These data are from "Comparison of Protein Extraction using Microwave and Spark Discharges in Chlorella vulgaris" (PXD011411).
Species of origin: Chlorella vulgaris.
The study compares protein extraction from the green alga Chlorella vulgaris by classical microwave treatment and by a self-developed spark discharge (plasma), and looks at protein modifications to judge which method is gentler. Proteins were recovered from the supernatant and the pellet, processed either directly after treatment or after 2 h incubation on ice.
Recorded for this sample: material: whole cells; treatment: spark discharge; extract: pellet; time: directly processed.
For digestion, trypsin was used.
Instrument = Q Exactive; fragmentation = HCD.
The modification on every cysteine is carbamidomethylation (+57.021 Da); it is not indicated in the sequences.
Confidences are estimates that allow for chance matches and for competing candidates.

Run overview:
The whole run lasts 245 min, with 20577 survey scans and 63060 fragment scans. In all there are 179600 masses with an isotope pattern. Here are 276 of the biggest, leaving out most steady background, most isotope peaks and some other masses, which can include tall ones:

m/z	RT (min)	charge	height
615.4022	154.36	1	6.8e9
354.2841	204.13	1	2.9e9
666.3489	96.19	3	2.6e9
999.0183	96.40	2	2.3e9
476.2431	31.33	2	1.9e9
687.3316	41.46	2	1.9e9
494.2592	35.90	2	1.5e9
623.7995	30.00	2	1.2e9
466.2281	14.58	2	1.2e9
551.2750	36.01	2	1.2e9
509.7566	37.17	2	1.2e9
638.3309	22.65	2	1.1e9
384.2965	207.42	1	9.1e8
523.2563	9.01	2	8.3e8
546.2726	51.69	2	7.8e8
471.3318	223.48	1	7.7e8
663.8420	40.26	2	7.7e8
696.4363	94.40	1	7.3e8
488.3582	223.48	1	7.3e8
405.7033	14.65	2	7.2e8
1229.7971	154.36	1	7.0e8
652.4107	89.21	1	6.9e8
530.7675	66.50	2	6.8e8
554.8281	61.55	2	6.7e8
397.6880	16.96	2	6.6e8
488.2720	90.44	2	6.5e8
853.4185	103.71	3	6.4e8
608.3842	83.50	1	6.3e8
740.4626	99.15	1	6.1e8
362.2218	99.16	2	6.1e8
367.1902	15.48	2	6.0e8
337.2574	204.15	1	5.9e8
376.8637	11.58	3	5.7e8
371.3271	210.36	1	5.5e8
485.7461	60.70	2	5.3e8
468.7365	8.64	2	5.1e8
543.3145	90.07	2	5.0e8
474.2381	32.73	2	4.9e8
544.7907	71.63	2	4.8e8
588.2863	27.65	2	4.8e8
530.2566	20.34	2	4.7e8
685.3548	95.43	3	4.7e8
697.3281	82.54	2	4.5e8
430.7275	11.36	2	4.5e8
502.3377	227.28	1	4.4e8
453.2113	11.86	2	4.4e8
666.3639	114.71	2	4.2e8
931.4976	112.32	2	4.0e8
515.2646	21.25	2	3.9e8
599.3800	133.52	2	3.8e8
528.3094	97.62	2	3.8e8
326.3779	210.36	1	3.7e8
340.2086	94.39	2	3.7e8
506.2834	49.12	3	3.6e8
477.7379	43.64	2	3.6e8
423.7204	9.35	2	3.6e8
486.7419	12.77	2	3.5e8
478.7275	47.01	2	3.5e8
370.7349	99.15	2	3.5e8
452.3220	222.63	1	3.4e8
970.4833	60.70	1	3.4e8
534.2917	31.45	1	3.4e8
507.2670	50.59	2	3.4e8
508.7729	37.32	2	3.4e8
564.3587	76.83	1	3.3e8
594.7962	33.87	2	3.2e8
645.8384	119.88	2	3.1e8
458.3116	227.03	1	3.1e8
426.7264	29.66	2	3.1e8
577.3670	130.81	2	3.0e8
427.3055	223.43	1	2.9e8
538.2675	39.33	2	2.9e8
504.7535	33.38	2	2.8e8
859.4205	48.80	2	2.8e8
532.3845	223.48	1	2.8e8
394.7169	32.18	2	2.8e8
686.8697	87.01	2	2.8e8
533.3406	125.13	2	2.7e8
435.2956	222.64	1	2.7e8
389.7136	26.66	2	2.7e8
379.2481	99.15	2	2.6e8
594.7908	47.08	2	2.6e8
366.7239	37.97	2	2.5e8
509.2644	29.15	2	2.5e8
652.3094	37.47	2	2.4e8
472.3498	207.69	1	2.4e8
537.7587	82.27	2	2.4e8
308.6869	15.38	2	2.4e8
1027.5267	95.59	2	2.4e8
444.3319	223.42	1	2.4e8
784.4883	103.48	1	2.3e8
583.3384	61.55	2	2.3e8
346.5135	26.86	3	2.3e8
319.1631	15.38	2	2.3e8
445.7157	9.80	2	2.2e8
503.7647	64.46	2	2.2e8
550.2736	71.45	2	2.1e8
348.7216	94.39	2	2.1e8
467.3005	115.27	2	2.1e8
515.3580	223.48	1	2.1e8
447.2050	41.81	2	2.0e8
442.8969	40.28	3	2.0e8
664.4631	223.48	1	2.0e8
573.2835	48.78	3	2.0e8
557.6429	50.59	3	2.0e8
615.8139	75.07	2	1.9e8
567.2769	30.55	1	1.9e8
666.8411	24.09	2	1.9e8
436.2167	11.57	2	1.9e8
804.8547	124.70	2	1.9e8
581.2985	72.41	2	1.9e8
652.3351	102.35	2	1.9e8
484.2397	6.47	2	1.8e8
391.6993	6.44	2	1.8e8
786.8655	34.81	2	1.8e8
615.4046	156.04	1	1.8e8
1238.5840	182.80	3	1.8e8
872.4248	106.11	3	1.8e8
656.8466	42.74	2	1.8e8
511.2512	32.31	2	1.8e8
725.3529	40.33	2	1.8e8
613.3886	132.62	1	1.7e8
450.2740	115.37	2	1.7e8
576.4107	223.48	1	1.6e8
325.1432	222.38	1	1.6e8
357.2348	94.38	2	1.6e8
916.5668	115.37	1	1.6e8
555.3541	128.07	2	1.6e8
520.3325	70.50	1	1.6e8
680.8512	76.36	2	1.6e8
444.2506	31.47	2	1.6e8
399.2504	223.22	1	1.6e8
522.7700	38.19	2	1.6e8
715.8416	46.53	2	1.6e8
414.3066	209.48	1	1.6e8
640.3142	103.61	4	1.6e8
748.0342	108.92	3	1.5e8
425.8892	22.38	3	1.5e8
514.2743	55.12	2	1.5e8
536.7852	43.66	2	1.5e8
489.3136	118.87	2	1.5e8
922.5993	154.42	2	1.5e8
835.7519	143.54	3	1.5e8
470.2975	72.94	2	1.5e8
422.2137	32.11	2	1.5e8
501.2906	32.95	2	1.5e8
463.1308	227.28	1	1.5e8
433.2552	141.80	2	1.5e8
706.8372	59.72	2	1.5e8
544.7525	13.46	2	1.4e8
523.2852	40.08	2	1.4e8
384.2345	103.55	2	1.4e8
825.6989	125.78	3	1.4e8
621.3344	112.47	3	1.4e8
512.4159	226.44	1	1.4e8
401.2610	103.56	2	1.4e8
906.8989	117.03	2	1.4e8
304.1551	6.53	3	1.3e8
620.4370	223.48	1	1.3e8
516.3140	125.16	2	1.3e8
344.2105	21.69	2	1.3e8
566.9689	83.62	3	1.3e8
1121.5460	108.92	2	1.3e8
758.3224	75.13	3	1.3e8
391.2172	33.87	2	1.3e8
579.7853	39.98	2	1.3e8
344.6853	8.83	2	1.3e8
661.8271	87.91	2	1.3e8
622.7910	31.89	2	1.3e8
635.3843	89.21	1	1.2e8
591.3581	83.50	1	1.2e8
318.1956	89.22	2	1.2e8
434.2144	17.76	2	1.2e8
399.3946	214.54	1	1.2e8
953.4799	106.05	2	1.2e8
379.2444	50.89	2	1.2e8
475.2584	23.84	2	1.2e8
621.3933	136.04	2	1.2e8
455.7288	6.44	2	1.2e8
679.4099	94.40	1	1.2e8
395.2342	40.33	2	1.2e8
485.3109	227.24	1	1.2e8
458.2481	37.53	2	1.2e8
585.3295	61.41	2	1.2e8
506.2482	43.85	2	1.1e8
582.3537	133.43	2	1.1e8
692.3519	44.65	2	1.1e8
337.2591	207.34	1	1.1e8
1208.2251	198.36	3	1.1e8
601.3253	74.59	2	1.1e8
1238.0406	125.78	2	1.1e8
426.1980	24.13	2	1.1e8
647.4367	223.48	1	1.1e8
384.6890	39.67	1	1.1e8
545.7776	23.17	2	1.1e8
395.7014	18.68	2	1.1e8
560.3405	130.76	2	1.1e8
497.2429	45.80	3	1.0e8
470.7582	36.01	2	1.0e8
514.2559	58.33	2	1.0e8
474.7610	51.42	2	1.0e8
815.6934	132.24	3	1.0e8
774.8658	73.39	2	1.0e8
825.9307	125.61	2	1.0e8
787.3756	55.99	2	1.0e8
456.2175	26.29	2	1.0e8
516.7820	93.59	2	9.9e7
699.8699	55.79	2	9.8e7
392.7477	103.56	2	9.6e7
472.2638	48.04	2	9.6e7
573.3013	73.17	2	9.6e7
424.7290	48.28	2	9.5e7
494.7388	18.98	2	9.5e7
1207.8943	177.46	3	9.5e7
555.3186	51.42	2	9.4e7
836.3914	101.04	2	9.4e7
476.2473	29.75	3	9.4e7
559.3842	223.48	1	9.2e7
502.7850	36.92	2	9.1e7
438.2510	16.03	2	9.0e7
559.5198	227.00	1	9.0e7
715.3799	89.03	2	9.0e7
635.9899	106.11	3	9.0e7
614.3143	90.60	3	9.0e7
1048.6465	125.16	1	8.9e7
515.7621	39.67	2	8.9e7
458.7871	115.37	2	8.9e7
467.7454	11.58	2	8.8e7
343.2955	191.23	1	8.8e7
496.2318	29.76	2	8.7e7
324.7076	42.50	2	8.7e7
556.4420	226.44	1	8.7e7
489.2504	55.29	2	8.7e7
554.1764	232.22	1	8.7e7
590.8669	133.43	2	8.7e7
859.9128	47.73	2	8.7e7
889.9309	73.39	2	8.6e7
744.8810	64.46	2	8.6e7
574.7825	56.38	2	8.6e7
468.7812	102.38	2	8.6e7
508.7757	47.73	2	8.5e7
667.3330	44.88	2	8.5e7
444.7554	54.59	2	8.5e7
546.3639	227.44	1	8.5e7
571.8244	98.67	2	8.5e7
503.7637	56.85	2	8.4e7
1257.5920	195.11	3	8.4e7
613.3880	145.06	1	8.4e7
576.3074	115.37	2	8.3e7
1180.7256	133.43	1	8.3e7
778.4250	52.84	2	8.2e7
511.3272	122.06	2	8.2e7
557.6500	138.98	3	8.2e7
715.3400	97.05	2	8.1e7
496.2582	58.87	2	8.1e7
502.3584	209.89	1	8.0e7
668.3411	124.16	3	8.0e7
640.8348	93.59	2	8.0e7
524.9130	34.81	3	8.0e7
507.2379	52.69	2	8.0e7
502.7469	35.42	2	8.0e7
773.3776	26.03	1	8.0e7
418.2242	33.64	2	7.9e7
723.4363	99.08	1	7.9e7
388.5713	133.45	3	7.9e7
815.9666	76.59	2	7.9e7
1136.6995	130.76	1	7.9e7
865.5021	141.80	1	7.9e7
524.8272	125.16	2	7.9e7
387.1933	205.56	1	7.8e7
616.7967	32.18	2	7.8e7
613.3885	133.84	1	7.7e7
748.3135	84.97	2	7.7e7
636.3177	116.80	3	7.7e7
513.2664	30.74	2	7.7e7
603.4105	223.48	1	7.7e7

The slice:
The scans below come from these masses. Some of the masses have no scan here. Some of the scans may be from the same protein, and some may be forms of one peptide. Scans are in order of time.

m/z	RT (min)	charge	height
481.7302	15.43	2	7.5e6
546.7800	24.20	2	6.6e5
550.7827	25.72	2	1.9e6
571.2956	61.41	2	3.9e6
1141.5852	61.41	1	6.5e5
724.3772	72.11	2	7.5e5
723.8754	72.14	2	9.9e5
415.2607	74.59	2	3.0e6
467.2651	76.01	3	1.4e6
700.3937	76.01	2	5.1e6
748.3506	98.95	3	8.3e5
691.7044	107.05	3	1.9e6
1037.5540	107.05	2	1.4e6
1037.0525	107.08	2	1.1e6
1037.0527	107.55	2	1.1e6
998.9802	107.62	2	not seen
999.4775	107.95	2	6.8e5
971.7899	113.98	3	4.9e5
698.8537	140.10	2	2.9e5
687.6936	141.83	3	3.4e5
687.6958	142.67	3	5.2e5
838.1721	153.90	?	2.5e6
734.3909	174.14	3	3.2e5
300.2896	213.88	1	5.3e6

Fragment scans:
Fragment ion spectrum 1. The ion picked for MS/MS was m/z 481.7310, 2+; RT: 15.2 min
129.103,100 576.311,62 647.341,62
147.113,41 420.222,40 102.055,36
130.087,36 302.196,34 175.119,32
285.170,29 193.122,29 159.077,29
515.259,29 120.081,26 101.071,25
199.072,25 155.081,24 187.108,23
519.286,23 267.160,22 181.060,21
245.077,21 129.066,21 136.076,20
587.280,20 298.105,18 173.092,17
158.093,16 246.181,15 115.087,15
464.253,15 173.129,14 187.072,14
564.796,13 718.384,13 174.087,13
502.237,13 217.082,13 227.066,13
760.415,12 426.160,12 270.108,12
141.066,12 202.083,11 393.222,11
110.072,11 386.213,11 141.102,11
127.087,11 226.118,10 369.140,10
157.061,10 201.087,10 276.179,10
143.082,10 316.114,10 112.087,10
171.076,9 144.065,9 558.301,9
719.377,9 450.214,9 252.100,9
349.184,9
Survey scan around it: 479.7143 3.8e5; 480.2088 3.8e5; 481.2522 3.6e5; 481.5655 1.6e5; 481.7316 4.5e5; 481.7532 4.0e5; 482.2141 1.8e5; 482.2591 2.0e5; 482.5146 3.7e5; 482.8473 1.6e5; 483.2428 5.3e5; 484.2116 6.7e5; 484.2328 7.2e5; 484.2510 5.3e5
Suggested sequence: EDAAGVASSR (prob. 99%)
From: AAA+ ATPase domain-containing protein (D9Q98_004595, A0A9D4TQC3)
Interpreted peaks: 102.055 (a1+), 112.087 (Imm-R-NH3), 158.093 (y1-NH3+), 175.119 (y1+), 217.082 (a2+), 227.066 (b2-H2O+), 245.077 (b2+), 298.105 (b3-H2O+), 316.114 (b3+), 349.184 (y3+), 369.140 (b4-H2O+), 420.222 (y4+), 426.160 (b5-H2O+), 519.286 (y5+), 558.301 (y6-H2O+), 576.311 (y6+), 647.341 (y7+), 718.384 (y8+)

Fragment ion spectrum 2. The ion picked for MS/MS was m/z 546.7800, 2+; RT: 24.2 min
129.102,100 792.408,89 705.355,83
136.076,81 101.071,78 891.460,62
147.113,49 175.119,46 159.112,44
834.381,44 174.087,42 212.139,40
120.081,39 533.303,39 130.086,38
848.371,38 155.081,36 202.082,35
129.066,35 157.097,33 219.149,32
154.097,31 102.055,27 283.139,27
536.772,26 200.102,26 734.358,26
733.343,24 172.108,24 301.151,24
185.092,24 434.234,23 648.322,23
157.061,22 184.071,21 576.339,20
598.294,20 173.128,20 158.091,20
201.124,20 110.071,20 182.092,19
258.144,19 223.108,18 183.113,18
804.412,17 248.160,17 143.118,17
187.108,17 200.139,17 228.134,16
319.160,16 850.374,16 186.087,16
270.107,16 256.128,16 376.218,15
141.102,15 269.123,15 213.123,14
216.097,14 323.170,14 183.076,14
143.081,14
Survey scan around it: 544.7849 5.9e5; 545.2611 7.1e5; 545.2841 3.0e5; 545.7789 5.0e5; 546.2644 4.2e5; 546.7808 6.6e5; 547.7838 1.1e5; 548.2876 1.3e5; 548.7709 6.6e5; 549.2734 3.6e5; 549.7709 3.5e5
Suggested sequence: NSVSESLQTK (prob. 90%)
From: AAA+ ATPase domain-containing protein (D9Q98_004595, A0A9D4TQC3)
Interpreted peaks: 101.071 (Imm-Q), 102.055 (Imm-E), 129.102 (y1-H2O+), 130.086 (y1-NH3+), 147.113 (y1+), 174.087 (a2+), 184.071 (b2-H2O+), 202.082 (b2+), 248.160 (y2+), 283.139 (b3-H2O+), 301.151 (b3+), 376.218 (y3+), 576.339 (y5+), 792.408 (y7+)

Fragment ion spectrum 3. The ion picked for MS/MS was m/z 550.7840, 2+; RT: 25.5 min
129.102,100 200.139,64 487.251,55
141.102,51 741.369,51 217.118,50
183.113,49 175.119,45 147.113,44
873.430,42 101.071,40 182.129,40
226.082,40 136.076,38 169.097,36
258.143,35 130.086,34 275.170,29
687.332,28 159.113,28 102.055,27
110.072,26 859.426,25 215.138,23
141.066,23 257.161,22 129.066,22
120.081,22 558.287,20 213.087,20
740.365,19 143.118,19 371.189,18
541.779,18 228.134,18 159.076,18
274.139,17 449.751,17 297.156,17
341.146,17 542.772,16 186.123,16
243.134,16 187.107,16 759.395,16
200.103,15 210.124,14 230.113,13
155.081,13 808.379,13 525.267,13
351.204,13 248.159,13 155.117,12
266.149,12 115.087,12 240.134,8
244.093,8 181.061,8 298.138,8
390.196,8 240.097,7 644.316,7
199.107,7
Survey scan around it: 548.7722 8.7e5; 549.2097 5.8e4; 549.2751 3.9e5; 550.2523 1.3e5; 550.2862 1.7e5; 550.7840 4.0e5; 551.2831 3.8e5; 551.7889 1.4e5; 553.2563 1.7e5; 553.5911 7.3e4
Suggested sequence: QVSVEAPDQK (prob. 99%)
From: AAA+ ATPase domain-containing protein (D9Q98_004595, A0A9D4TQC3)
Interpreted peaks: 101.071 (a1+), 102.055 (Imm-E), 129.102 (y1-H2O+), 130.086 (y1-NH3+), 147.113 (y1+), 200.139 (a2+), 210.124 (b2-H2O+), 228.134 (b2+), 257.161 (y2-H2O+), 258.143 (y2-NH3+), 275.170 (y2+), 297.156 (b3-H2O+), 298.138 (b3-NH3+), 341.146 (int. PDQ), 390.196 (y3+), 487.251 (y4+), 525.267 (b5-H2O+), 541.779 (prec-H2O++), 558.287 (y5+), 687.332 (y6+), 808.379 (b8-H2O+), 873.430 (y8+)

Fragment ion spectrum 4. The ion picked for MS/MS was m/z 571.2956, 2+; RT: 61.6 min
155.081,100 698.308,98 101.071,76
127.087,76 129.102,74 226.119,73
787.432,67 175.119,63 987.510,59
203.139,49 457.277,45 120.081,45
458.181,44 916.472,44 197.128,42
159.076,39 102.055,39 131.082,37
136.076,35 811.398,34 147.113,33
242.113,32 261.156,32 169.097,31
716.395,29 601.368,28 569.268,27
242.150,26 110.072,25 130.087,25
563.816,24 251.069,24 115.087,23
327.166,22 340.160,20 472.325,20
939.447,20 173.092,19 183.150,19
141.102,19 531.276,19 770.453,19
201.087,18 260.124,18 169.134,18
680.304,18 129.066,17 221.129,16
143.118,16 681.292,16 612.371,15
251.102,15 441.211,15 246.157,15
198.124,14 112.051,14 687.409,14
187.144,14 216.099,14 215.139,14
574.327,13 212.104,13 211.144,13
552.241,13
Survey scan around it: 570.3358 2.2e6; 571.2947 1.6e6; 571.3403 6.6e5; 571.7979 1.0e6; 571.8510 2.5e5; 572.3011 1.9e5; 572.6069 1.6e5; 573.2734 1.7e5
Suggested sequence: GPAEADELLAR (prob. 99%)
From: Glucose-6-phosphate 1-dehydrogenase (D9Q98_008910, A0A9D4YTH2)
Interpreted peaks: 102.055 (Imm-E), 127.087 (a2+), 155.081 (b2+), 175.119 (y1+), 198.124 (a3+), 226.119 (b3+), 246.157 (y2+), 472.325 (y4+), 601.368 (y5+), 716.395 (y6+), 787.432 (y7+), 916.472 (y8+), 987.510 (y9+)

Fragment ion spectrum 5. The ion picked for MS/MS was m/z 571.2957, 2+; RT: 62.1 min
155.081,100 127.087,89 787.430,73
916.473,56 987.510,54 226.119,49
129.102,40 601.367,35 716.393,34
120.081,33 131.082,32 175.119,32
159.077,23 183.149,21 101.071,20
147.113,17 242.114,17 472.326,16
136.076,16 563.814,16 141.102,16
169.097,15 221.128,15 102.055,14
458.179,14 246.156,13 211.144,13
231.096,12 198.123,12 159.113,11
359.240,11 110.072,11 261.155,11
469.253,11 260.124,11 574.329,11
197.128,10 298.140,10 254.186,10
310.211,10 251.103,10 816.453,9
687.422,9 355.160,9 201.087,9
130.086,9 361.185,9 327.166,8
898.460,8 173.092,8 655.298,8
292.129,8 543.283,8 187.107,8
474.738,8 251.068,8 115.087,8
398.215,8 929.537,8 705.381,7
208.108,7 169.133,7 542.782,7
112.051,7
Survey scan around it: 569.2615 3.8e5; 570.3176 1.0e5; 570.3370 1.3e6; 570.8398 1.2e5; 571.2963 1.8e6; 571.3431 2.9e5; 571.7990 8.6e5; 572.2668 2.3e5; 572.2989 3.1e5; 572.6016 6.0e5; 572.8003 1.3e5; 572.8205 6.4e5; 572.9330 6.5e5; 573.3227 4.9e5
The same precursor as scan 4. The peaks in common include scan 4's y1+, y2+, y4+, y5+, y6+, y7+, y8+ and y9+.
Suggested sequence: GPAEADELLAR (prob. 99%)
From: Glucose-6-phosphate 1-dehydrogenase (D9Q98_008910, A0A9D4YTH2)
Interpreted peaks: 102.055 (Imm-E), 127.087 (a2+), 141.102 (int. PA-CO), 155.081 (b2+), 169.097 (int. PA), 173.092 (int. AE-CO), 175.119 (y1+), 198.123 (a3+), 201.087 (int. AE), 208.108 (b3-H2O+), 226.119 (b3+), 246.156 (y2+), 298.140 (int. PAE), 327.166 (a4+), 355.160 (b4+), 359.240 (y3+), 472.326 (y4+), 542.782 (y10++), 543.283 (y10++ M+1), 601.367 (y5+), 716.393 (y6+), 787.430 (y7+), 898.460 (y8-H2O+), 916.473 (y8+), 987.510 (y9+)

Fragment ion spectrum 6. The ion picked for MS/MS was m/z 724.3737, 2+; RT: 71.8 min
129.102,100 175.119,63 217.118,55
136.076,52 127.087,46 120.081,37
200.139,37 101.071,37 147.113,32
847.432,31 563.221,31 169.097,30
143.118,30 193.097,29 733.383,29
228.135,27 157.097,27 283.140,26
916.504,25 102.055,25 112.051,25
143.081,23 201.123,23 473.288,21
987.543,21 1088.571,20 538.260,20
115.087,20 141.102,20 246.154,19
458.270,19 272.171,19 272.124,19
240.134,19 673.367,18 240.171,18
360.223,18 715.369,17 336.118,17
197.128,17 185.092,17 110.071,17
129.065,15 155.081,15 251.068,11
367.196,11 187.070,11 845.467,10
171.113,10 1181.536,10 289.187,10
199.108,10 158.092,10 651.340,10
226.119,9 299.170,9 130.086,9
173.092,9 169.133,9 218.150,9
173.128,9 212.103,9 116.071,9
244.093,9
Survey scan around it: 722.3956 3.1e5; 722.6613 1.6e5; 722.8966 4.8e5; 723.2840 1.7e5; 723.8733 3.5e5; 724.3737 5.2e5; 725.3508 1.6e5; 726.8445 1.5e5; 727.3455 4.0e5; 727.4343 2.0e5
Suggested sequence: GVDSTAAATEALAAAK as its M+1 isotope (prob. 99%)
From: hydroxyethylthiazole kinase (D9Q98_009108, A0A9D4TH68)
Interpreted peaks: 102.055 (Imm-E), 129.102 (a2+), 130.086 (y1-NH3+), 147.113 (y1+), 157.097 (b2+), 200.139 (y2-H2O+), 201.123 (y2-NH3+), 218.150 (y2+), 272.124 (b3+), 289.187 (y3+), 360.223 (y4+), 845.467 (y9+), 916.504 (y10+), 987.543 (y11+)

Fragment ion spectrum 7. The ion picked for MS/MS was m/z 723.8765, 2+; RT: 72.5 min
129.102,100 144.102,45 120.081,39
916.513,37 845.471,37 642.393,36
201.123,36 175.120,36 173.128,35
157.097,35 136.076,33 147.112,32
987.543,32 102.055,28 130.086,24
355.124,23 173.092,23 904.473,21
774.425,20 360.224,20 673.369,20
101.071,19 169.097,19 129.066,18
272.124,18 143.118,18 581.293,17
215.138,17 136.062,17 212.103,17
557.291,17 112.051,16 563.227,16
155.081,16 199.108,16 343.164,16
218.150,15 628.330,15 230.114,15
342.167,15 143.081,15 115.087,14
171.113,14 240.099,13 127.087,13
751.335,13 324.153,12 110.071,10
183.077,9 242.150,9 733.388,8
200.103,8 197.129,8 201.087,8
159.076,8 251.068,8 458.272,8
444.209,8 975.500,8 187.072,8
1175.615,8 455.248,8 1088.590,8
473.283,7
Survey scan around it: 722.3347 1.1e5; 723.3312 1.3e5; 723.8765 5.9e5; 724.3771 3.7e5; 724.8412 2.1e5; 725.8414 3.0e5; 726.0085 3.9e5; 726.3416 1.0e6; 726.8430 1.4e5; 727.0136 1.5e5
Suggested sequence: GVDSTAAATEALAAAK (prob. 99%)
From: hydroxyethylthiazole kinase (D9Q98_009108, A0A9D4TH68)
Interpreted peaks: 102.055 (Imm-E), 129.102 (a2+), 130.086 (y1-NH3+), 147.112 (y1+), 157.097 (b2+), 201.123 (y2-NH3+), 218.150 (y2+), 272.124 (b3+), 360.224 (y4+), 845.471 (y9+), 916.513 (y10+), 987.543 (y11+), 1088.590 (y12+), 1175.615 (y13+)

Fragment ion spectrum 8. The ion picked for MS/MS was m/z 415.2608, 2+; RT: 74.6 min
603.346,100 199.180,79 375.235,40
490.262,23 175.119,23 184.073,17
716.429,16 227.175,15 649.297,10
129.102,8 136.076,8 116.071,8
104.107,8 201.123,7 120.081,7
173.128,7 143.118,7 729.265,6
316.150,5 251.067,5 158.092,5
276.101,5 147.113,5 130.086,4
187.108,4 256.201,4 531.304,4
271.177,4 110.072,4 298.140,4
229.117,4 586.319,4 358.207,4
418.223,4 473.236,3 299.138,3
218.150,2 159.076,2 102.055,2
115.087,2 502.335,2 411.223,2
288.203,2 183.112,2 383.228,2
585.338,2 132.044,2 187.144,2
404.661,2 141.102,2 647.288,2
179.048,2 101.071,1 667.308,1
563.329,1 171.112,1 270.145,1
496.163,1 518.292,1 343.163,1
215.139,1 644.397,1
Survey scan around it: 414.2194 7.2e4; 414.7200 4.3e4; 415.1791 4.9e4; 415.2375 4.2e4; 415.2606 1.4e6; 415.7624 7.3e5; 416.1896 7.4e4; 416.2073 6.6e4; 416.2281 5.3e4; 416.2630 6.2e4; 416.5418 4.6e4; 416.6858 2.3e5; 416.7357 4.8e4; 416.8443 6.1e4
Suggested sequence: LILDSIR (prob. 90%)
From: Glucose-6-phosphate 1-dehydrogenase (D9Q98_008910, A0A9D4YTH2)
Interpreted peaks: 158.092 (y1-NH3+), 173.128 (int. SI-CO), 175.119 (y1+), 183.112 (int. SI-H2O), 199.180 (a2+), 201.123 (int. SI), 227.175 (b2+), 229.117 (int. LD), 271.177 (y2-NH3+), 288.203 (y2+), 298.140 (int. LDS-H2O), 316.150 (int. LDS), 358.207 (y3-NH3+), 375.235 (y3+), 473.236 (y4-NH3+), 490.262 (y4+), 585.338 (y5-H2O+), 586.319 (y5-NH3+), 603.346 (y5+), 716.429 (y6+)

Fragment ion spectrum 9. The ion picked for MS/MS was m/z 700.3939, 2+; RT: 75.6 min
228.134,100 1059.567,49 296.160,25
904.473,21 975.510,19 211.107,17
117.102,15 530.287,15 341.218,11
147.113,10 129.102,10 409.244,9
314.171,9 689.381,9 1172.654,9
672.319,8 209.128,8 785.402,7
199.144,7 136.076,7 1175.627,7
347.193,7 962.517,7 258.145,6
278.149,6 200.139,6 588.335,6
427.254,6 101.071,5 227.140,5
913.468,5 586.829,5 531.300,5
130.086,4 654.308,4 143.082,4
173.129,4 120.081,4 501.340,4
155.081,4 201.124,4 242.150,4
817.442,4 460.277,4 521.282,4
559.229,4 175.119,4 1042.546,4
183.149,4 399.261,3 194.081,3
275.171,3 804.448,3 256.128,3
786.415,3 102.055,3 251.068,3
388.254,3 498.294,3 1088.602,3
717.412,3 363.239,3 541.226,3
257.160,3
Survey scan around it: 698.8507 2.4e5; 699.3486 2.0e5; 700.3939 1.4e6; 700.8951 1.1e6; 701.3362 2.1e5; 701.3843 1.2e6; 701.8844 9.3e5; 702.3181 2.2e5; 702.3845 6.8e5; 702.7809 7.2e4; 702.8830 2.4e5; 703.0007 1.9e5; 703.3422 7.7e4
Suggested sequence: VQLPGTSSELLQK (prob. 99%)
From: AAA+ ATPase domain-containing protein (D9Q98_004595, A0A9D4TQC3)
Interpreted peaks: 101.071 (Imm-Q), 102.055 (Imm-E), 129.102 (y1-H2O+), 130.086 (y1-NH3+), 147.113 (y1+), 155.081 (int. PG), 200.139 (a2+), 211.107 (b2-NH3+), 228.134 (b2+), 242.150 (int. QL), 256.128 (int. PGT), 257.160 (y2-H2O+), 258.145 (y2-NH3+), 275.171 (y2+), 341.218 (b3+), 388.254 (y3+), 501.340 (y4+), 521.282 (y10-H2O++), 530.287 (y10++), 586.829 (y11++), 717.412 (y6+), 804.448 (y7+), 962.517 (y9+), 1042.546 (y10-NH3+), 1059.567 (y10+), 1172.654 (y11+)

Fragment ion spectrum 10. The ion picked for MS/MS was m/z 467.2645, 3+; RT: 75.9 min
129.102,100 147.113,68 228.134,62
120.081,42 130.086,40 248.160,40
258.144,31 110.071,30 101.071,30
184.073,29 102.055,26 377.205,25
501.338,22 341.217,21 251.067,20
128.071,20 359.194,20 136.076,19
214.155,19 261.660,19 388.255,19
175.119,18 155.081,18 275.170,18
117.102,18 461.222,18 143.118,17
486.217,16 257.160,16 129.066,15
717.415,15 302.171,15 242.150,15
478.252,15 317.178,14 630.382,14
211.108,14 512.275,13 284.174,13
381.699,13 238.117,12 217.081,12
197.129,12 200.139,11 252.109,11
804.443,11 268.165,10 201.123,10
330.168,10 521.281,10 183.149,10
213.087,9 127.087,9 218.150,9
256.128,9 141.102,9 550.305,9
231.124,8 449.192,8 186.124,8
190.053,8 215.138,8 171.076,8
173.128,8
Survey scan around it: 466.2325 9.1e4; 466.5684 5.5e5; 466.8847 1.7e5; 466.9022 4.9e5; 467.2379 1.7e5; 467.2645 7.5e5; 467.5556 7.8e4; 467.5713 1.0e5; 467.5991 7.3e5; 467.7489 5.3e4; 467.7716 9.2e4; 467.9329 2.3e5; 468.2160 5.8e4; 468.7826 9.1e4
Same neutral mass as scan 9, at another charge and at about the same time. Shared peaks include that scan's b2+, b3+, y1+, y2+, y3+, y4+, y6+ and y7+.
Suggested sequence: VQLPGTSSELLQK (prob. 99%)
From: AAA+ ATPase domain-containing protein (D9Q98_004595, A0A9D4TQC3)
Interpreted peaks: 101.071 (Imm-Q), 102.055 (Imm-E), 129.102 (y1-H2O+), 130.086 (y1-NH3+), 147.113 (y1+), 200.139 (a2+), 211.108 (b2-NH3+), 228.134 (b2+), 238.117 (int. PGT-H2O), 256.128 (int. PGT), 257.160 (y2-H2O+), 258.144 (y2-NH3+), 268.165 (int. LPG), 275.170 (y2+), 330.168 (int. SEL), 341.217 (b3+), 388.255 (y3+), 501.338 (y4+), 521.281 (y10-H2O++), 630.382 (y5+), 717.415 (y6+), 804.443 (y7+)

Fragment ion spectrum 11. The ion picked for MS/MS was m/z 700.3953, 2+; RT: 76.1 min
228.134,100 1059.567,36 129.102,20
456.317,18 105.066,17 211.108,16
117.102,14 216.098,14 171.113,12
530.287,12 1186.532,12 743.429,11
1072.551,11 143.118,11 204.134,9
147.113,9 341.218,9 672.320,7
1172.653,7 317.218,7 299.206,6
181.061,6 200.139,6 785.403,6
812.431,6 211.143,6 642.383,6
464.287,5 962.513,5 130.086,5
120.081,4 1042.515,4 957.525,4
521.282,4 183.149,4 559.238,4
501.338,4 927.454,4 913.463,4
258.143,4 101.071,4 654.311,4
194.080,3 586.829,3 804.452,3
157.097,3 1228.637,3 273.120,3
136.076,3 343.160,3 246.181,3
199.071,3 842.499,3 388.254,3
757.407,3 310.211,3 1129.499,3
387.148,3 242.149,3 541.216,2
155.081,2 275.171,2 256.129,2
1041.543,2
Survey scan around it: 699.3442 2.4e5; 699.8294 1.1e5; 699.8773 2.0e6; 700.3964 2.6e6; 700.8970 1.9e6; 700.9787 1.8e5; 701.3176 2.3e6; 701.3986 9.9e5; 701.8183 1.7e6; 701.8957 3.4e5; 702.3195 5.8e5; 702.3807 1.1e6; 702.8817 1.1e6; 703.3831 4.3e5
The same precursor as scan 9. Recurring here: that scan's y3+, y4+, y7+, y9+, y10+, y10++, y11+ and y11++.
Suggested sequence: VQLPGTSSELLQK (prob. 99%)
From: AAA+ ATPase domain-containing protein (D9Q98_004595, A0A9D4TQC3)
Interpreted peaks: 101.071 (Imm-Q), 129.102 (y1-H2O+), 130.086 (y1-NH3+), 147.113 (y1+), 155.081 (int. PG), 183.149 (int. LP-CO), 200.139 (a2+), 211.108 (b2-NH3+), 211.143 (int. LP), 228.134 (b2+), 242.149 (int. QL), 256.129 (int. PGT), 258.143 (y2-NH3+), 275.171 (y2+), 341.218 (b3+), 343.160 (int. PGTS), 388.254 (y3+), 501.338 (y4+), 521.282 (y10-H2O++), 530.287 (y10++), 559.238 (int. PGTSSE), 586.829 (y11++), 804.452 (y7+), 962.513 (y9+), 1059.567 (y10+), 1172.653 (y11+)
Probably mixed in: VAGVDDVTGEPLVK (2+, m/z 699.88): 171.113 (b2+), 246.181 (y2+), 456.317 (y4+), 642.383 (y6+), 743.429 (y7+), 842.499 (y8+), 957.525 (y9+), 1072.551 (y10+), 1228.637 (y12+)

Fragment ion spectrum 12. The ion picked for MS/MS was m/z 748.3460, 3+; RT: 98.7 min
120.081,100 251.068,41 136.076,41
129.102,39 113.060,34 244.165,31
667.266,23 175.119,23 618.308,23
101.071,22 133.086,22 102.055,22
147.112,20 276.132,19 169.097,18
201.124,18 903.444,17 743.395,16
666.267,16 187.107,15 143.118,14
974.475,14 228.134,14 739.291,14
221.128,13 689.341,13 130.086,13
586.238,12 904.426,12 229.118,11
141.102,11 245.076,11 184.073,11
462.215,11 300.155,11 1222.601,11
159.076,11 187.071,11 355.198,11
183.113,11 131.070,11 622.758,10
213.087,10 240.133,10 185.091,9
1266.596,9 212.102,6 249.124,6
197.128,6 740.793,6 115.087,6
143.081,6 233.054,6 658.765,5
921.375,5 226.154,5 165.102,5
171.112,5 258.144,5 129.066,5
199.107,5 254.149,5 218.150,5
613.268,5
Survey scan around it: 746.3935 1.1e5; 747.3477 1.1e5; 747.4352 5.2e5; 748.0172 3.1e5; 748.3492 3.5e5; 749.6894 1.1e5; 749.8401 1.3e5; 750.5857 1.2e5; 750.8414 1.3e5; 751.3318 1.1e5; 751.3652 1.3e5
Suggested sequence: FQM[Oxidation]EPNTGVTFADVAGVDEAK as its M+1 isotope (prob. 80%); FQM[Oxidation]EPN[Deamidated]TGVTFADVAGVDEAK (prob. 15%)
From: AAA+ ATPase domain-containing protein (D9Q98_004595, A0A9D4TQC3)
Interpreted peaks for the leading candidate: 101.071 (Imm-Q), 102.055 (Imm-E), 120.081 (Imm-F), 129.102 (y1-H2O+), 130.086 (y1-NH3+), 147.112 (y1+), 201.124 (y2-NH3+), 218.150 (y2+), 228.134 (int. VAG), 240.133 (int. TGV-H2O), 258.144 (int. TGV), 276.132 (b2+), 462.215 (y4+), 618.308 (y6+), 689.341 (y7+), 903.444 (y9+), 921.375 (b8+), 974.475 (y10+), 1222.601 (y12+)

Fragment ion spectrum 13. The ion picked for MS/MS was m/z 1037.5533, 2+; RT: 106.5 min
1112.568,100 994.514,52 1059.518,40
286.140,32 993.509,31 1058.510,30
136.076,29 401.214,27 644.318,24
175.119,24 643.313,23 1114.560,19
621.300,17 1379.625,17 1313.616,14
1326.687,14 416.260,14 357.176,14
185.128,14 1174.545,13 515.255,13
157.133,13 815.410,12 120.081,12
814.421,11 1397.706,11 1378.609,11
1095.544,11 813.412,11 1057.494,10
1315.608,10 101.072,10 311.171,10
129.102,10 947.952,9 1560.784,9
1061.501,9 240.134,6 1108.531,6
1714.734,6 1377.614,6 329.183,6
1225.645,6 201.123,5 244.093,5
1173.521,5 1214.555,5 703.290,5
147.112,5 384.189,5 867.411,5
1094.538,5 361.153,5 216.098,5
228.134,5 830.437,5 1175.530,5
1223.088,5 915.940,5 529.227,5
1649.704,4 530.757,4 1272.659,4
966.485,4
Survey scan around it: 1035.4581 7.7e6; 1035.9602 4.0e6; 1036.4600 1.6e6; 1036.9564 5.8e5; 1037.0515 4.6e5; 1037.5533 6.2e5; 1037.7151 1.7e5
Suggested sequence: AILSQYATIPQENLDAVAR as its M+1 isotope (prob. 90%)
From: AAA+ ATPase domain-containing protein (D9Q98_004595, A0A9D4TQC3)
Interpreted peaks: 101.072 (Imm-Q), 136.076 (Imm-Y), 157.133 (a2+), 175.119 (y1+), 185.128 (b2+), 286.140 (int. DAV), 311.171 (int. LSQ-H2O), 329.183 (int. LSQ), 357.176 (int. ENL), 416.260 (y4+), 830.437 (b8-H2O+), 1094.538 (y10-H2O+), 1095.544 (y10-NH3+), 1112.568 (y10+), 1225.645 (y11+), 1326.687 (y12+), 1560.784 (y14+)

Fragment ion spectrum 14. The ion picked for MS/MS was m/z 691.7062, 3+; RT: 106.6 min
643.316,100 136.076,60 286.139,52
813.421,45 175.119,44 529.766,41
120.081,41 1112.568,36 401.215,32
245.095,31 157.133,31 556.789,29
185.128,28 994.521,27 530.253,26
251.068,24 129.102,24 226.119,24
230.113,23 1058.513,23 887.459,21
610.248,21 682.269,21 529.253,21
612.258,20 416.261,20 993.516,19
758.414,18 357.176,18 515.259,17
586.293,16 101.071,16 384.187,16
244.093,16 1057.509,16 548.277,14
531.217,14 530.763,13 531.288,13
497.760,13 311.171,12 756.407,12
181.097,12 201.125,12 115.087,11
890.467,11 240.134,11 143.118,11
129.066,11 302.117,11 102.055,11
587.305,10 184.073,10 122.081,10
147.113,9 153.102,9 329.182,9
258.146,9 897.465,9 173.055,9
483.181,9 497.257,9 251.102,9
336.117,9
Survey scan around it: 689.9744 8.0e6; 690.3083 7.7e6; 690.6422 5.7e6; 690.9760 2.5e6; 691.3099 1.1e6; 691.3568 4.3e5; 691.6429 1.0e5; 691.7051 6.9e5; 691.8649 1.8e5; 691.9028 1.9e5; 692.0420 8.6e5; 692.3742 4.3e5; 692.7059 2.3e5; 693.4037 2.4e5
Suggested sequence: AILSQYATIPQENLDAVAR (prob. 90%)
From: AAA+ ATPase domain-containing protein (D9Q98_004595, A0A9D4TQC3)
Interpreted peaks: 101.071 (Imm-Q), 102.055 (Imm-E), 136.076 (Imm-Y), 157.133 (a2+), 175.119 (y1+), 185.128 (b2+), 286.139 (int. DAV), 311.171 (int. LSQ-H2O), 329.182 (int. LSQ), 357.176 (int. ENL), 416.261 (y4+), 531.288 (y5+), 548.277 (y10-NH3++), 556.789 (y10++), 758.414 (y7+), 887.459 (y8+), 1112.568 (y10+)

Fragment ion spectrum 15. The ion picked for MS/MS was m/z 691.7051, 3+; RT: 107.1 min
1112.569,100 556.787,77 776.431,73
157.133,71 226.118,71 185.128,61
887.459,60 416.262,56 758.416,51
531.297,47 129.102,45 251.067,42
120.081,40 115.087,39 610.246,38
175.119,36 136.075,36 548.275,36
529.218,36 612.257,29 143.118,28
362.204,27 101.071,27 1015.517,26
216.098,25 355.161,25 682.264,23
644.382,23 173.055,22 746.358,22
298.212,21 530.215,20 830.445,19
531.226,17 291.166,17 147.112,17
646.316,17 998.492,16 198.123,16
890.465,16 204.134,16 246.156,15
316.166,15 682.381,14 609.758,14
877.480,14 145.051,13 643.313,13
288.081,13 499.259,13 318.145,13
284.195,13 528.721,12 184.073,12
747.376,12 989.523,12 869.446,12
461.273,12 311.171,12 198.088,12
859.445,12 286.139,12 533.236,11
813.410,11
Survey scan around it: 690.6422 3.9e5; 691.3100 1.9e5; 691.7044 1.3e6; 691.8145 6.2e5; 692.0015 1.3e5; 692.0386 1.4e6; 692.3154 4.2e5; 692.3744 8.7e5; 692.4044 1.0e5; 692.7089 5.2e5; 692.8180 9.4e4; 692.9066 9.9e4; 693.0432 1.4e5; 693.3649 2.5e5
Same precursor as scan 14. Recurring here: that scan's b2+, y1+, y4+, y7+, y8+, y10+ and y10++.
Suggested sequence: AILSQYATIPQENLDAVAR (prob. 99%)
From: AAA+ ATPase domain-containing protein (D9Q98_004595, A0A9D4TQC3)
Interpreted peaks: 101.071 (Imm-Q), 136.075 (Imm-Y), 157.133 (a2+), 175.119 (y1+), 185.128 (b2+), 198.088 (int. SQ-H2O), 198.123 (int. PQ-CO), 216.098 (int. SQ), 226.118 (int. PQ), 246.156 (y2+), 286.139 (int. DAV), 298.212 (b3+), 355.161 (int. PQE), 416.262 (y4+), 499.259 (y9-H2O++), 548.275 (y10-NH3++), 556.787 (y10++), 758.416 (y7+), 830.445 (b8-H2O+), 869.446 (y8-H2O+), 887.459 (y8+), 998.492 (y9-NH3+), 1015.517 (y9+), 1112.569 (y10+)

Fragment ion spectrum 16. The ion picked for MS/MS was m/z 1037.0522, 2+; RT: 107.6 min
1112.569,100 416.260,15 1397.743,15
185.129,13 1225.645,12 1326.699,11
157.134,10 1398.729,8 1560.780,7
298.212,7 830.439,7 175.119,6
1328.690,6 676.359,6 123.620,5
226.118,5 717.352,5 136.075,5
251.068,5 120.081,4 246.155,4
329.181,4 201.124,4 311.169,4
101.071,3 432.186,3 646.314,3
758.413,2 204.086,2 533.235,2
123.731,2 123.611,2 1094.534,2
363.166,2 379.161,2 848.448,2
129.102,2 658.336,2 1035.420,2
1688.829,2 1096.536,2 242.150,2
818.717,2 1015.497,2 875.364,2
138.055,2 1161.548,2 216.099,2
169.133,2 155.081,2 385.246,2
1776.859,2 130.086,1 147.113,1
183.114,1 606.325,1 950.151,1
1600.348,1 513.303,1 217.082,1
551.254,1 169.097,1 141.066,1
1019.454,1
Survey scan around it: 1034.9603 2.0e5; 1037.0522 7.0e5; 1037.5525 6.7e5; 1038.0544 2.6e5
Same neutral mass as scan 15, at another charge and at about the same time. Recurring here: that scan's b2+, b3+, y1+, y2+, y4+, y7+, y9+ and y10+.
Suggested sequence: AILSQYATIPQENLDAVAR (prob. 99%)
From: AAA+ ATPase domain-containing protein (D9Q98_004595, A0A9D4TQC3)
Interpreted peaks: 101.071 (Imm-Q), 136.075 (Imm-Y), 157.134 (a2+), 175.119 (y1+), 183.114 (int. LS-H2O), 185.129 (b2+), 201.124 (int. LS), 216.099 (int. SQ), 226.118 (int. PQ), 242.150 (int. AVA), 246.155 (y2+), 298.212 (b3+), 311.169 (int. LSQ-H2O), 329.181 (int. LSQ), 363.166 (int. QYA), 379.161 (int. SQY), 385.246 (b4+), 416.260 (y4+), 513.303 (b5+), 676.359 (b6+), 758.413 (y7+), 830.439 (b8-H2O+), 848.448 (b8+), 1015.497 (y9+), 1112.569 (y10+), 1225.645 (y11+), 1326.699 (y12+), 1397.743 (y13+), 1560.780 (y14+), 1688.829 (y15+)

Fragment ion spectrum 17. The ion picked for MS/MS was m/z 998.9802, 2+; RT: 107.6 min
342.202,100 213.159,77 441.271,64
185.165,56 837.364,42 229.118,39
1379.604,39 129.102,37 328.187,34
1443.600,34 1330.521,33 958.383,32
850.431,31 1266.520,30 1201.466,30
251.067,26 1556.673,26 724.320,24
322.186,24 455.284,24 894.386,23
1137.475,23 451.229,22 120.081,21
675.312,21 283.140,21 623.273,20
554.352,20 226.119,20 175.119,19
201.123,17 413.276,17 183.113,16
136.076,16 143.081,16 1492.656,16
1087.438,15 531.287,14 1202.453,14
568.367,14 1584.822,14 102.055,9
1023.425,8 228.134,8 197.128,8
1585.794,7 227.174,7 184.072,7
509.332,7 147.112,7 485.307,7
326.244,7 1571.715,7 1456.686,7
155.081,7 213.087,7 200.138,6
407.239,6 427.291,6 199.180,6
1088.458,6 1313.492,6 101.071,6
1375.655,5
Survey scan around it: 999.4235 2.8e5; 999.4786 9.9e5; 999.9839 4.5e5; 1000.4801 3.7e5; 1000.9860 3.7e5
Suggested sequence: IVEVLLENESM[Oxidation]TGDEFR (prob. 99%)
From: AAA+ ATPase domain-containing protein (D9Q98_004595, A0A9D4TQC3)
Interpreted peaks: 102.055 (Imm-E), 120.081 (Imm-F), 175.119 (y1+), 185.165 (a2+), 199.180 (int. LL-CO), 201.123 (int. VE-CO), 213.159 (b2+), 227.174 (int. LL), 229.118 (int. VE), 322.186 (y2+), 326.244 (int. VLL), 328.187 (int. VEV), 342.202 (b3+), 413.276 (a4+), 441.271 (b4+), 451.229 (y3+), 455.284 (int. EVLL), 554.352 (b5+), 623.273 (y5+), 724.320 (y6+), 894.386 (y8-CH4SO+), 958.383 (y8+), 1087.438 (y9+), 1137.475 (y10-CH4SO+), 1201.466 (y10+), 1266.520 (y11-CH4SO+), 1313.492 (y11-NH3+), 1330.521 (y11+), 1379.604 (y12-CH4SO+), 1443.600 (y12+), 1556.673 (y13+)

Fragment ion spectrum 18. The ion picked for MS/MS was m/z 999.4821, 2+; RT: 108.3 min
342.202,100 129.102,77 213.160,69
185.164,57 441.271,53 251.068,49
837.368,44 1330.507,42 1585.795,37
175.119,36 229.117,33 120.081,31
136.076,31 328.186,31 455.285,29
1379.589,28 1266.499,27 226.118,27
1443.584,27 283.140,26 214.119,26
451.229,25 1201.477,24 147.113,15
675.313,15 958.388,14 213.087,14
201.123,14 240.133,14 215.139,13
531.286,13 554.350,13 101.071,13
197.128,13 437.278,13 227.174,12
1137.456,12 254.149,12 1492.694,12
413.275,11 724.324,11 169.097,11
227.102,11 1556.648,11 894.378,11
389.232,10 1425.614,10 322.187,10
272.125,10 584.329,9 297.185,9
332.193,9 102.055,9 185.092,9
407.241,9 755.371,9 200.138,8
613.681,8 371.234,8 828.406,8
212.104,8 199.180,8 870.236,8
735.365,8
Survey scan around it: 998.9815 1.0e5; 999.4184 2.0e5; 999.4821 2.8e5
Suggested sequence: IVEVLLENESM[Oxidation]TGDEFR as its M+1 isotope (prob. 99%)
From: AAA+ ATPase domain-containing protein (D9Q98_004595, A0A9D4TQC3)
Interpreted peaks: 102.055 (Imm-E), 120.081 (Imm-F), 175.119 (y1+), 185.164 (a2+), 213.160 (b2+), 322.187 (y2+), 328.186 (int. VEV), 342.202 (b3+), 413.275 (a4+), 441.271 (b4+), 451.229 (y3+), 455.285 (int. EVLL), 554.350 (b5+), 724.324 (y6+), 958.388 (y8+), 1201.477 (y10+), 1330.507 (y11+), 1443.584 (y12+), 1492.694 (y13-CH4SO+)

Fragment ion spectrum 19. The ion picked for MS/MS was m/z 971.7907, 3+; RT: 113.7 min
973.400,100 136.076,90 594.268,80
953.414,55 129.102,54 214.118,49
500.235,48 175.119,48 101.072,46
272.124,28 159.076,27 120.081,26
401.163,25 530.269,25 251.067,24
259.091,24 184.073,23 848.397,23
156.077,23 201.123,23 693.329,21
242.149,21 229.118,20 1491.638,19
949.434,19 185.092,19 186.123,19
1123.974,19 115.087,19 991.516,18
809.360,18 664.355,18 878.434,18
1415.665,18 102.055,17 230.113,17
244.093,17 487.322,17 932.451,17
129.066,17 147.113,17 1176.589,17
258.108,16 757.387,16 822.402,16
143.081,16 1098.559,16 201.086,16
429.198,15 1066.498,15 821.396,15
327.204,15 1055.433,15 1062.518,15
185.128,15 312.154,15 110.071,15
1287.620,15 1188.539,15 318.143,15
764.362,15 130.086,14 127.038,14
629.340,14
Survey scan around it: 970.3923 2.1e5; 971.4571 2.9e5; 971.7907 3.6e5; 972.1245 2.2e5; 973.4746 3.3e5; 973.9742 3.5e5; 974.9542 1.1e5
Suggested sequence: AAEEVIFGDAEVTTGASSDLQQVSNM[Oxidation]AR as its M+1 isotope (prob. 90%)
From: AAA+ ATPase domain-containing protein (D9Q98_004595, A0A9D4TQC3)
Interpreted peaks: 101.072 (Imm-Q), 102.055 (Imm-E), 115.087 (a2+), 120.081 (Imm-F), 143.081 (b2+), 175.119 (y1+), 230.113 (int. TGA), 244.093 (int. GDA), 272.124 (b3+), 401.163 (b4+), 429.198 (int. AEEV), 500.235 (b5+), 530.269 (y5-CH4SO+), 594.268 (y5+), 629.340 (y6-CH4SO+), 693.329 (y6+), 821.396 (y7+), 822.402 (y7+ M+1), 932.451 (b9+), 949.434 (y8+), 1062.518 (y9+), 1287.620 (y12-CH4SO+), 1415.665 (b14-H2O+)

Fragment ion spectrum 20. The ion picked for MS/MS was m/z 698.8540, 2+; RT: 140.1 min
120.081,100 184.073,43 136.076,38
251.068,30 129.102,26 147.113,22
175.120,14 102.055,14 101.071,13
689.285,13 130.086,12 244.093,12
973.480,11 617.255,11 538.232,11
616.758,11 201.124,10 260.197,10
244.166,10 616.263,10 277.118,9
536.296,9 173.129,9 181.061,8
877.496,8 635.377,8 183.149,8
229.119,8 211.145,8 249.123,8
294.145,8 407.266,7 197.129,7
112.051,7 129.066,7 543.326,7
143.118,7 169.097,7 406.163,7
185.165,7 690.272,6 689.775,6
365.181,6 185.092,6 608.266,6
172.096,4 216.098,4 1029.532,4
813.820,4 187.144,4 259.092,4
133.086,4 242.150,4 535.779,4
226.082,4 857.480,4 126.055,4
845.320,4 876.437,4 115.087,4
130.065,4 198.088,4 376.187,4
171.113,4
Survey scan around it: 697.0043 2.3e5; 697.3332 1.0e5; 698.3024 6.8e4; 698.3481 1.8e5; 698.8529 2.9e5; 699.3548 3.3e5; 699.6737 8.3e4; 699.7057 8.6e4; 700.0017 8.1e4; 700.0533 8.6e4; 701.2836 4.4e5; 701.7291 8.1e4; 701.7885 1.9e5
Suggested sequence: QDFEEIVEFLK (prob. 99%)
From: AAA+ ATPase domain-containing protein (D9Q98_004595, A0A9D4TQC3)
Interpreted peaks: 101.071 (a1+), 102.055 (Imm-E), 120.081 (Imm-F), 129.102 (y1-H2O+), 130.086 (y1-NH3+), 147.113 (y1+), 216.098 (a2+), 226.082 (b2-H2O+), 244.093 (b2+), 260.197 (y2+), 376.187 (int. VEF), 406.163 (int. FEE), 407.266 (y3+), 635.377 (y5+), 877.496 (y7+)

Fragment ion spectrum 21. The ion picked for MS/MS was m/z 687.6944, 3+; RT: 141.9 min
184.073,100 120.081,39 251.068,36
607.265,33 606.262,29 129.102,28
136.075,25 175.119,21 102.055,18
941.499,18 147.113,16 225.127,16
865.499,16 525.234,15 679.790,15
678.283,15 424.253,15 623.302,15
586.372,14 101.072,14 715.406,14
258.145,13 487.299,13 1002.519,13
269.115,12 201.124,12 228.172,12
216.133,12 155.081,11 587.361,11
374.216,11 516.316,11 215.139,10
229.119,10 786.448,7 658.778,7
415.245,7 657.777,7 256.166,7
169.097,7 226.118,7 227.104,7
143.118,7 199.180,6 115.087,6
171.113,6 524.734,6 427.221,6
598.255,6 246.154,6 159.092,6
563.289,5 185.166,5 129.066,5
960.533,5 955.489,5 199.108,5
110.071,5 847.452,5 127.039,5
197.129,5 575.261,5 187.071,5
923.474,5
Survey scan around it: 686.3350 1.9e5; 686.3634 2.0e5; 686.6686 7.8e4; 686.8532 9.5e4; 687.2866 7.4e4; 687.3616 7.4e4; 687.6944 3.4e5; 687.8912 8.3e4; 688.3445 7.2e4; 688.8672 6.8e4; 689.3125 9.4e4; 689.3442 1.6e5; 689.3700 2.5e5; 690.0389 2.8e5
Suggested sequence: VGLLDQLATM[Oxidation]SEAEVLAGAR as its M+1 isotope (prob. 90%)
From: hydroxyethylthiazole kinase (D9Q98_009108, A0A9D4TH68)
Interpreted peaks: 101.072 (Imm-Q), 102.055 (Imm-E), 129.102 (a2+), 175.119 (y1+), 246.154 (y2+), 374.216 (y4+), 487.299 (y5+), 586.372 (y6+), 715.406 (y7+), 786.448 (y8+), 1002.519 (y10+)

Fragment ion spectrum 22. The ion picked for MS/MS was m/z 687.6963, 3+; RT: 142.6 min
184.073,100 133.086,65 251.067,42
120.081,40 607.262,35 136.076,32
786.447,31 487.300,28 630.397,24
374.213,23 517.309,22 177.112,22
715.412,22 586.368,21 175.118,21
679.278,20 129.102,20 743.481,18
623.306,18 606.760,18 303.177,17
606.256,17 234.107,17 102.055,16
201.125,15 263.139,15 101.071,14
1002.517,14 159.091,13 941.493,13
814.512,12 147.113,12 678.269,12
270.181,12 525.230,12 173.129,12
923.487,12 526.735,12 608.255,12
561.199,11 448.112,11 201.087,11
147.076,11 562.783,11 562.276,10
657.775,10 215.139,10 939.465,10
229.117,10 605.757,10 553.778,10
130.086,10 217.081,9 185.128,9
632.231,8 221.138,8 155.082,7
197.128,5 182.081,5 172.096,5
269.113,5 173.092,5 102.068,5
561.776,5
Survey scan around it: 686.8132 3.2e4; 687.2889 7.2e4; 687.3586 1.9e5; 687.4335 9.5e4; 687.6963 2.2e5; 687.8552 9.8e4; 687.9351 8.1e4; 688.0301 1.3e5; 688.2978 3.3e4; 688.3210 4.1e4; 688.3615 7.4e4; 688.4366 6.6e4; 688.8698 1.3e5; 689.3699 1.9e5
Suggested sequence: VGLLDQLATM[Oxidation]SEAEVLAGAR as its M+1 isotope (prob. 90%)
From: hydroxyethylthiazole kinase (D9Q98_009108, A0A9D4TH68)
Interpreted peaks: 101.071 (Imm-Q), 102.055 (Imm-E), 129.102 (a2+), 175.118 (y1+), 270.181 (b3+), 303.177 (y3+), 374.213 (y4+), 487.300 (y5+), 586.368 (y6+), 715.412 (y7+), 786.447 (y8+), 1002.517 (y10+)

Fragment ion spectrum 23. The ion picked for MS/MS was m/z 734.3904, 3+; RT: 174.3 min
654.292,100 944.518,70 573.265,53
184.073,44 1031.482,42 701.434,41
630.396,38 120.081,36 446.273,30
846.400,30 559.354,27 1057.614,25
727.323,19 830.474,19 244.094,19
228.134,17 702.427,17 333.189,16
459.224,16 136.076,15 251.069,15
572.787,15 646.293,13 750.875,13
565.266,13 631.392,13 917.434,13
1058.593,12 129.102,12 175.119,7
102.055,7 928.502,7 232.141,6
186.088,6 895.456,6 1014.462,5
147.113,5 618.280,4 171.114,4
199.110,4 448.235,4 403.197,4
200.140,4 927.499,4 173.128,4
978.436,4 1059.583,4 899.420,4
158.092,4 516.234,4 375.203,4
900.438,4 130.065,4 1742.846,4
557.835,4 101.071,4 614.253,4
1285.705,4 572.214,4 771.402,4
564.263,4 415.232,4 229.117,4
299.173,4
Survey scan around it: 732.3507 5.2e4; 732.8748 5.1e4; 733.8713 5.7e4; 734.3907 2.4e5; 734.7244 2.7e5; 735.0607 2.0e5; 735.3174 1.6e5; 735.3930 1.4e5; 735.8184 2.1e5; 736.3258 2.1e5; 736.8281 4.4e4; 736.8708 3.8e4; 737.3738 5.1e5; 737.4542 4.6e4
Suggested sequence: TPGFSGADLANLLNEAAILTGR (prob. 99%)
From: AAA+ ATPase domain-containing protein (D9Q98_004595, A0A9D4TQC3)
Interpreted peaks: 102.055 (Imm-E), 120.081 (Imm-F), 158.092 (y1-NH3+), 171.114 (a2+), 175.119 (y1+), 186.088 (int. AN), 199.110 (b2+), 228.134 (a3+), 229.117 (int. DL), 232.141 (y2+), 244.094 (int. NE), 299.173 (int. LAN), 333.189 (y3+), 375.203 (a4+), 403.197 (b4+), 446.273 (y4+), 559.354 (y5+), 630.396 (y6+), 701.434 (y7+), 830.474 (y8+), 846.400 (b9+), 899.420 (b10-H2O+), 917.434 (b10+), 927.499 (y9-NH3+), 944.518 (y9+), 1014.462 (b11-NH3+), 1031.482 (b11+), 1057.614 (y10+)

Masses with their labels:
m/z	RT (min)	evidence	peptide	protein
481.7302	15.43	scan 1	EDAAGVASSR	AAA+ ATPase domain-containing protein (A0A9D4TQC3)
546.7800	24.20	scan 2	NSVSESLQTK	AAA+ ATPase domain-containing protein (A0A9D4TQC3)
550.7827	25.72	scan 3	QVSVEAPDQK	AAA+ ATPase domain-containing protein (A0A9D4TQC3)
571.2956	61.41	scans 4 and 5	GPAEADELLAR	Glucose-6-phosphate 1-dehydrogenase (A0A9D4YTH2)
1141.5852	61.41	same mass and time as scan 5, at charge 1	GPAEADELLAR	Glucose-6-phosphate 1-dehydrogenase (A0A9D4YTH2)
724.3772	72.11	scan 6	GVDSTAAATEALAAAK as its M+1 isotope	hydroxyethylthiazole kinase (A0A9D4TH68)
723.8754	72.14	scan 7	GVDSTAAATEALAAAK	hydroxyethylthiazole kinase (A0A9D4TH68)
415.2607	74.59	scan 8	LILDSIR	Glucose-6-phosphate 1-dehydrogenase (A0A9D4YTH2)
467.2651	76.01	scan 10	VQLPGTSSELLQK	AAA+ ATPase domain-containing protein (A0A9D4TQC3)
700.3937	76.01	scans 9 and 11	VQLPGTSSELLQK	AAA+ ATPase domain-containing protein (A0A9D4TQC3)
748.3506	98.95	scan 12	FQM[Oxidation]EPNTGVTFADVAGVDEAK as its M+1 isotope (uncertain)	AAA+ ATPase domain-containing protein (A0A9D4TQC3)
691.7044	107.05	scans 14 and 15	AILSQYATIPQENLDAVAR	AAA+ ATPase domain-containing protein (A0A9D4TQC3)
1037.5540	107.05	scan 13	AILSQYATIPQENLDAVAR as its M+1 isotope	AAA+ ATPase domain-containing protein (A0A9D4TQC3)
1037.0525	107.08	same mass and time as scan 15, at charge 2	AILSQYATIPQENLDAVAR	AAA+ ATPase domain-containing protein (A0A9D4TQC3)
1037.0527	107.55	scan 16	AILSQYATIPQENLDAVAR	AAA+ ATPase domain-containing protein (A0A9D4TQC3)
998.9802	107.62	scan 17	IVEVLLENESM[Oxidation]TGDEFR	AAA+ ATPase domain-containing protein (A0A9D4TQC3)
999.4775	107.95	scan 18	IVEVLLENESM[Oxidation]TGDEFR as its M+1 isotope	AAA+ ATPase domain-containing protein (A0A9D4TQC3)
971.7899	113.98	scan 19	AAEEVIFGDAEVTTGASSDLQQVSNM[Oxidation]AR as its M+1 isotope	AAA+ ATPase domain-containing protein (A0A9D4TQC3)
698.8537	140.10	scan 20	QDFEEIVEFLK	AAA+ ATPase domain-containing protein (A0A9D4TQC3)
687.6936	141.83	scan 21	VGLLDQLATM[Oxidation]SEAEVLAGAR as its M+1 isotope	hydroxyethylthiazole kinase (A0A9D4TH68)
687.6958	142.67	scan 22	VGLLDQLATM[Oxidation]SEAEVLAGAR as its M+1 isotope	hydroxyethylthiazole kinase (A0A9D4TH68)
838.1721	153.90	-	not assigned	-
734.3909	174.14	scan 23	TPGFSGADLANLLNEAAILTGR	AAA+ ATPase domain-containing protein (A0A9D4TQC3)
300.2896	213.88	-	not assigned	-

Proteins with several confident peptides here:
- Scans 1, 2, 3, 9, 10, 11, 12, 13, 14, 15, 16, 17, 18, 19, 20 and 23: 10 peptides of AAA+ ATPase domain-containing protein (D9Q98_004595, A0A9D4TQC3). These scans cover residues 73-82, 127-139, 206-237, 381-390, 418-439, 538-565, 599-608 and 638-673 of its 684 residues.
- Scans 4, 5 and 8: 2 peptides of Glucose-6-phosphate 1-dehydrogenase (D9Q98_008910, A0A9D4YTH2). These scans cover residues 444-450 and 492-502 of its 521 residues.
- Scans 6, 7, 21 and 22: 2 peptides of hydroxyethylthiazole kinase (D9Q98_009108, A0A9D4TH68). These scans cover residues 142-157 and 249-268 of its 271 residues.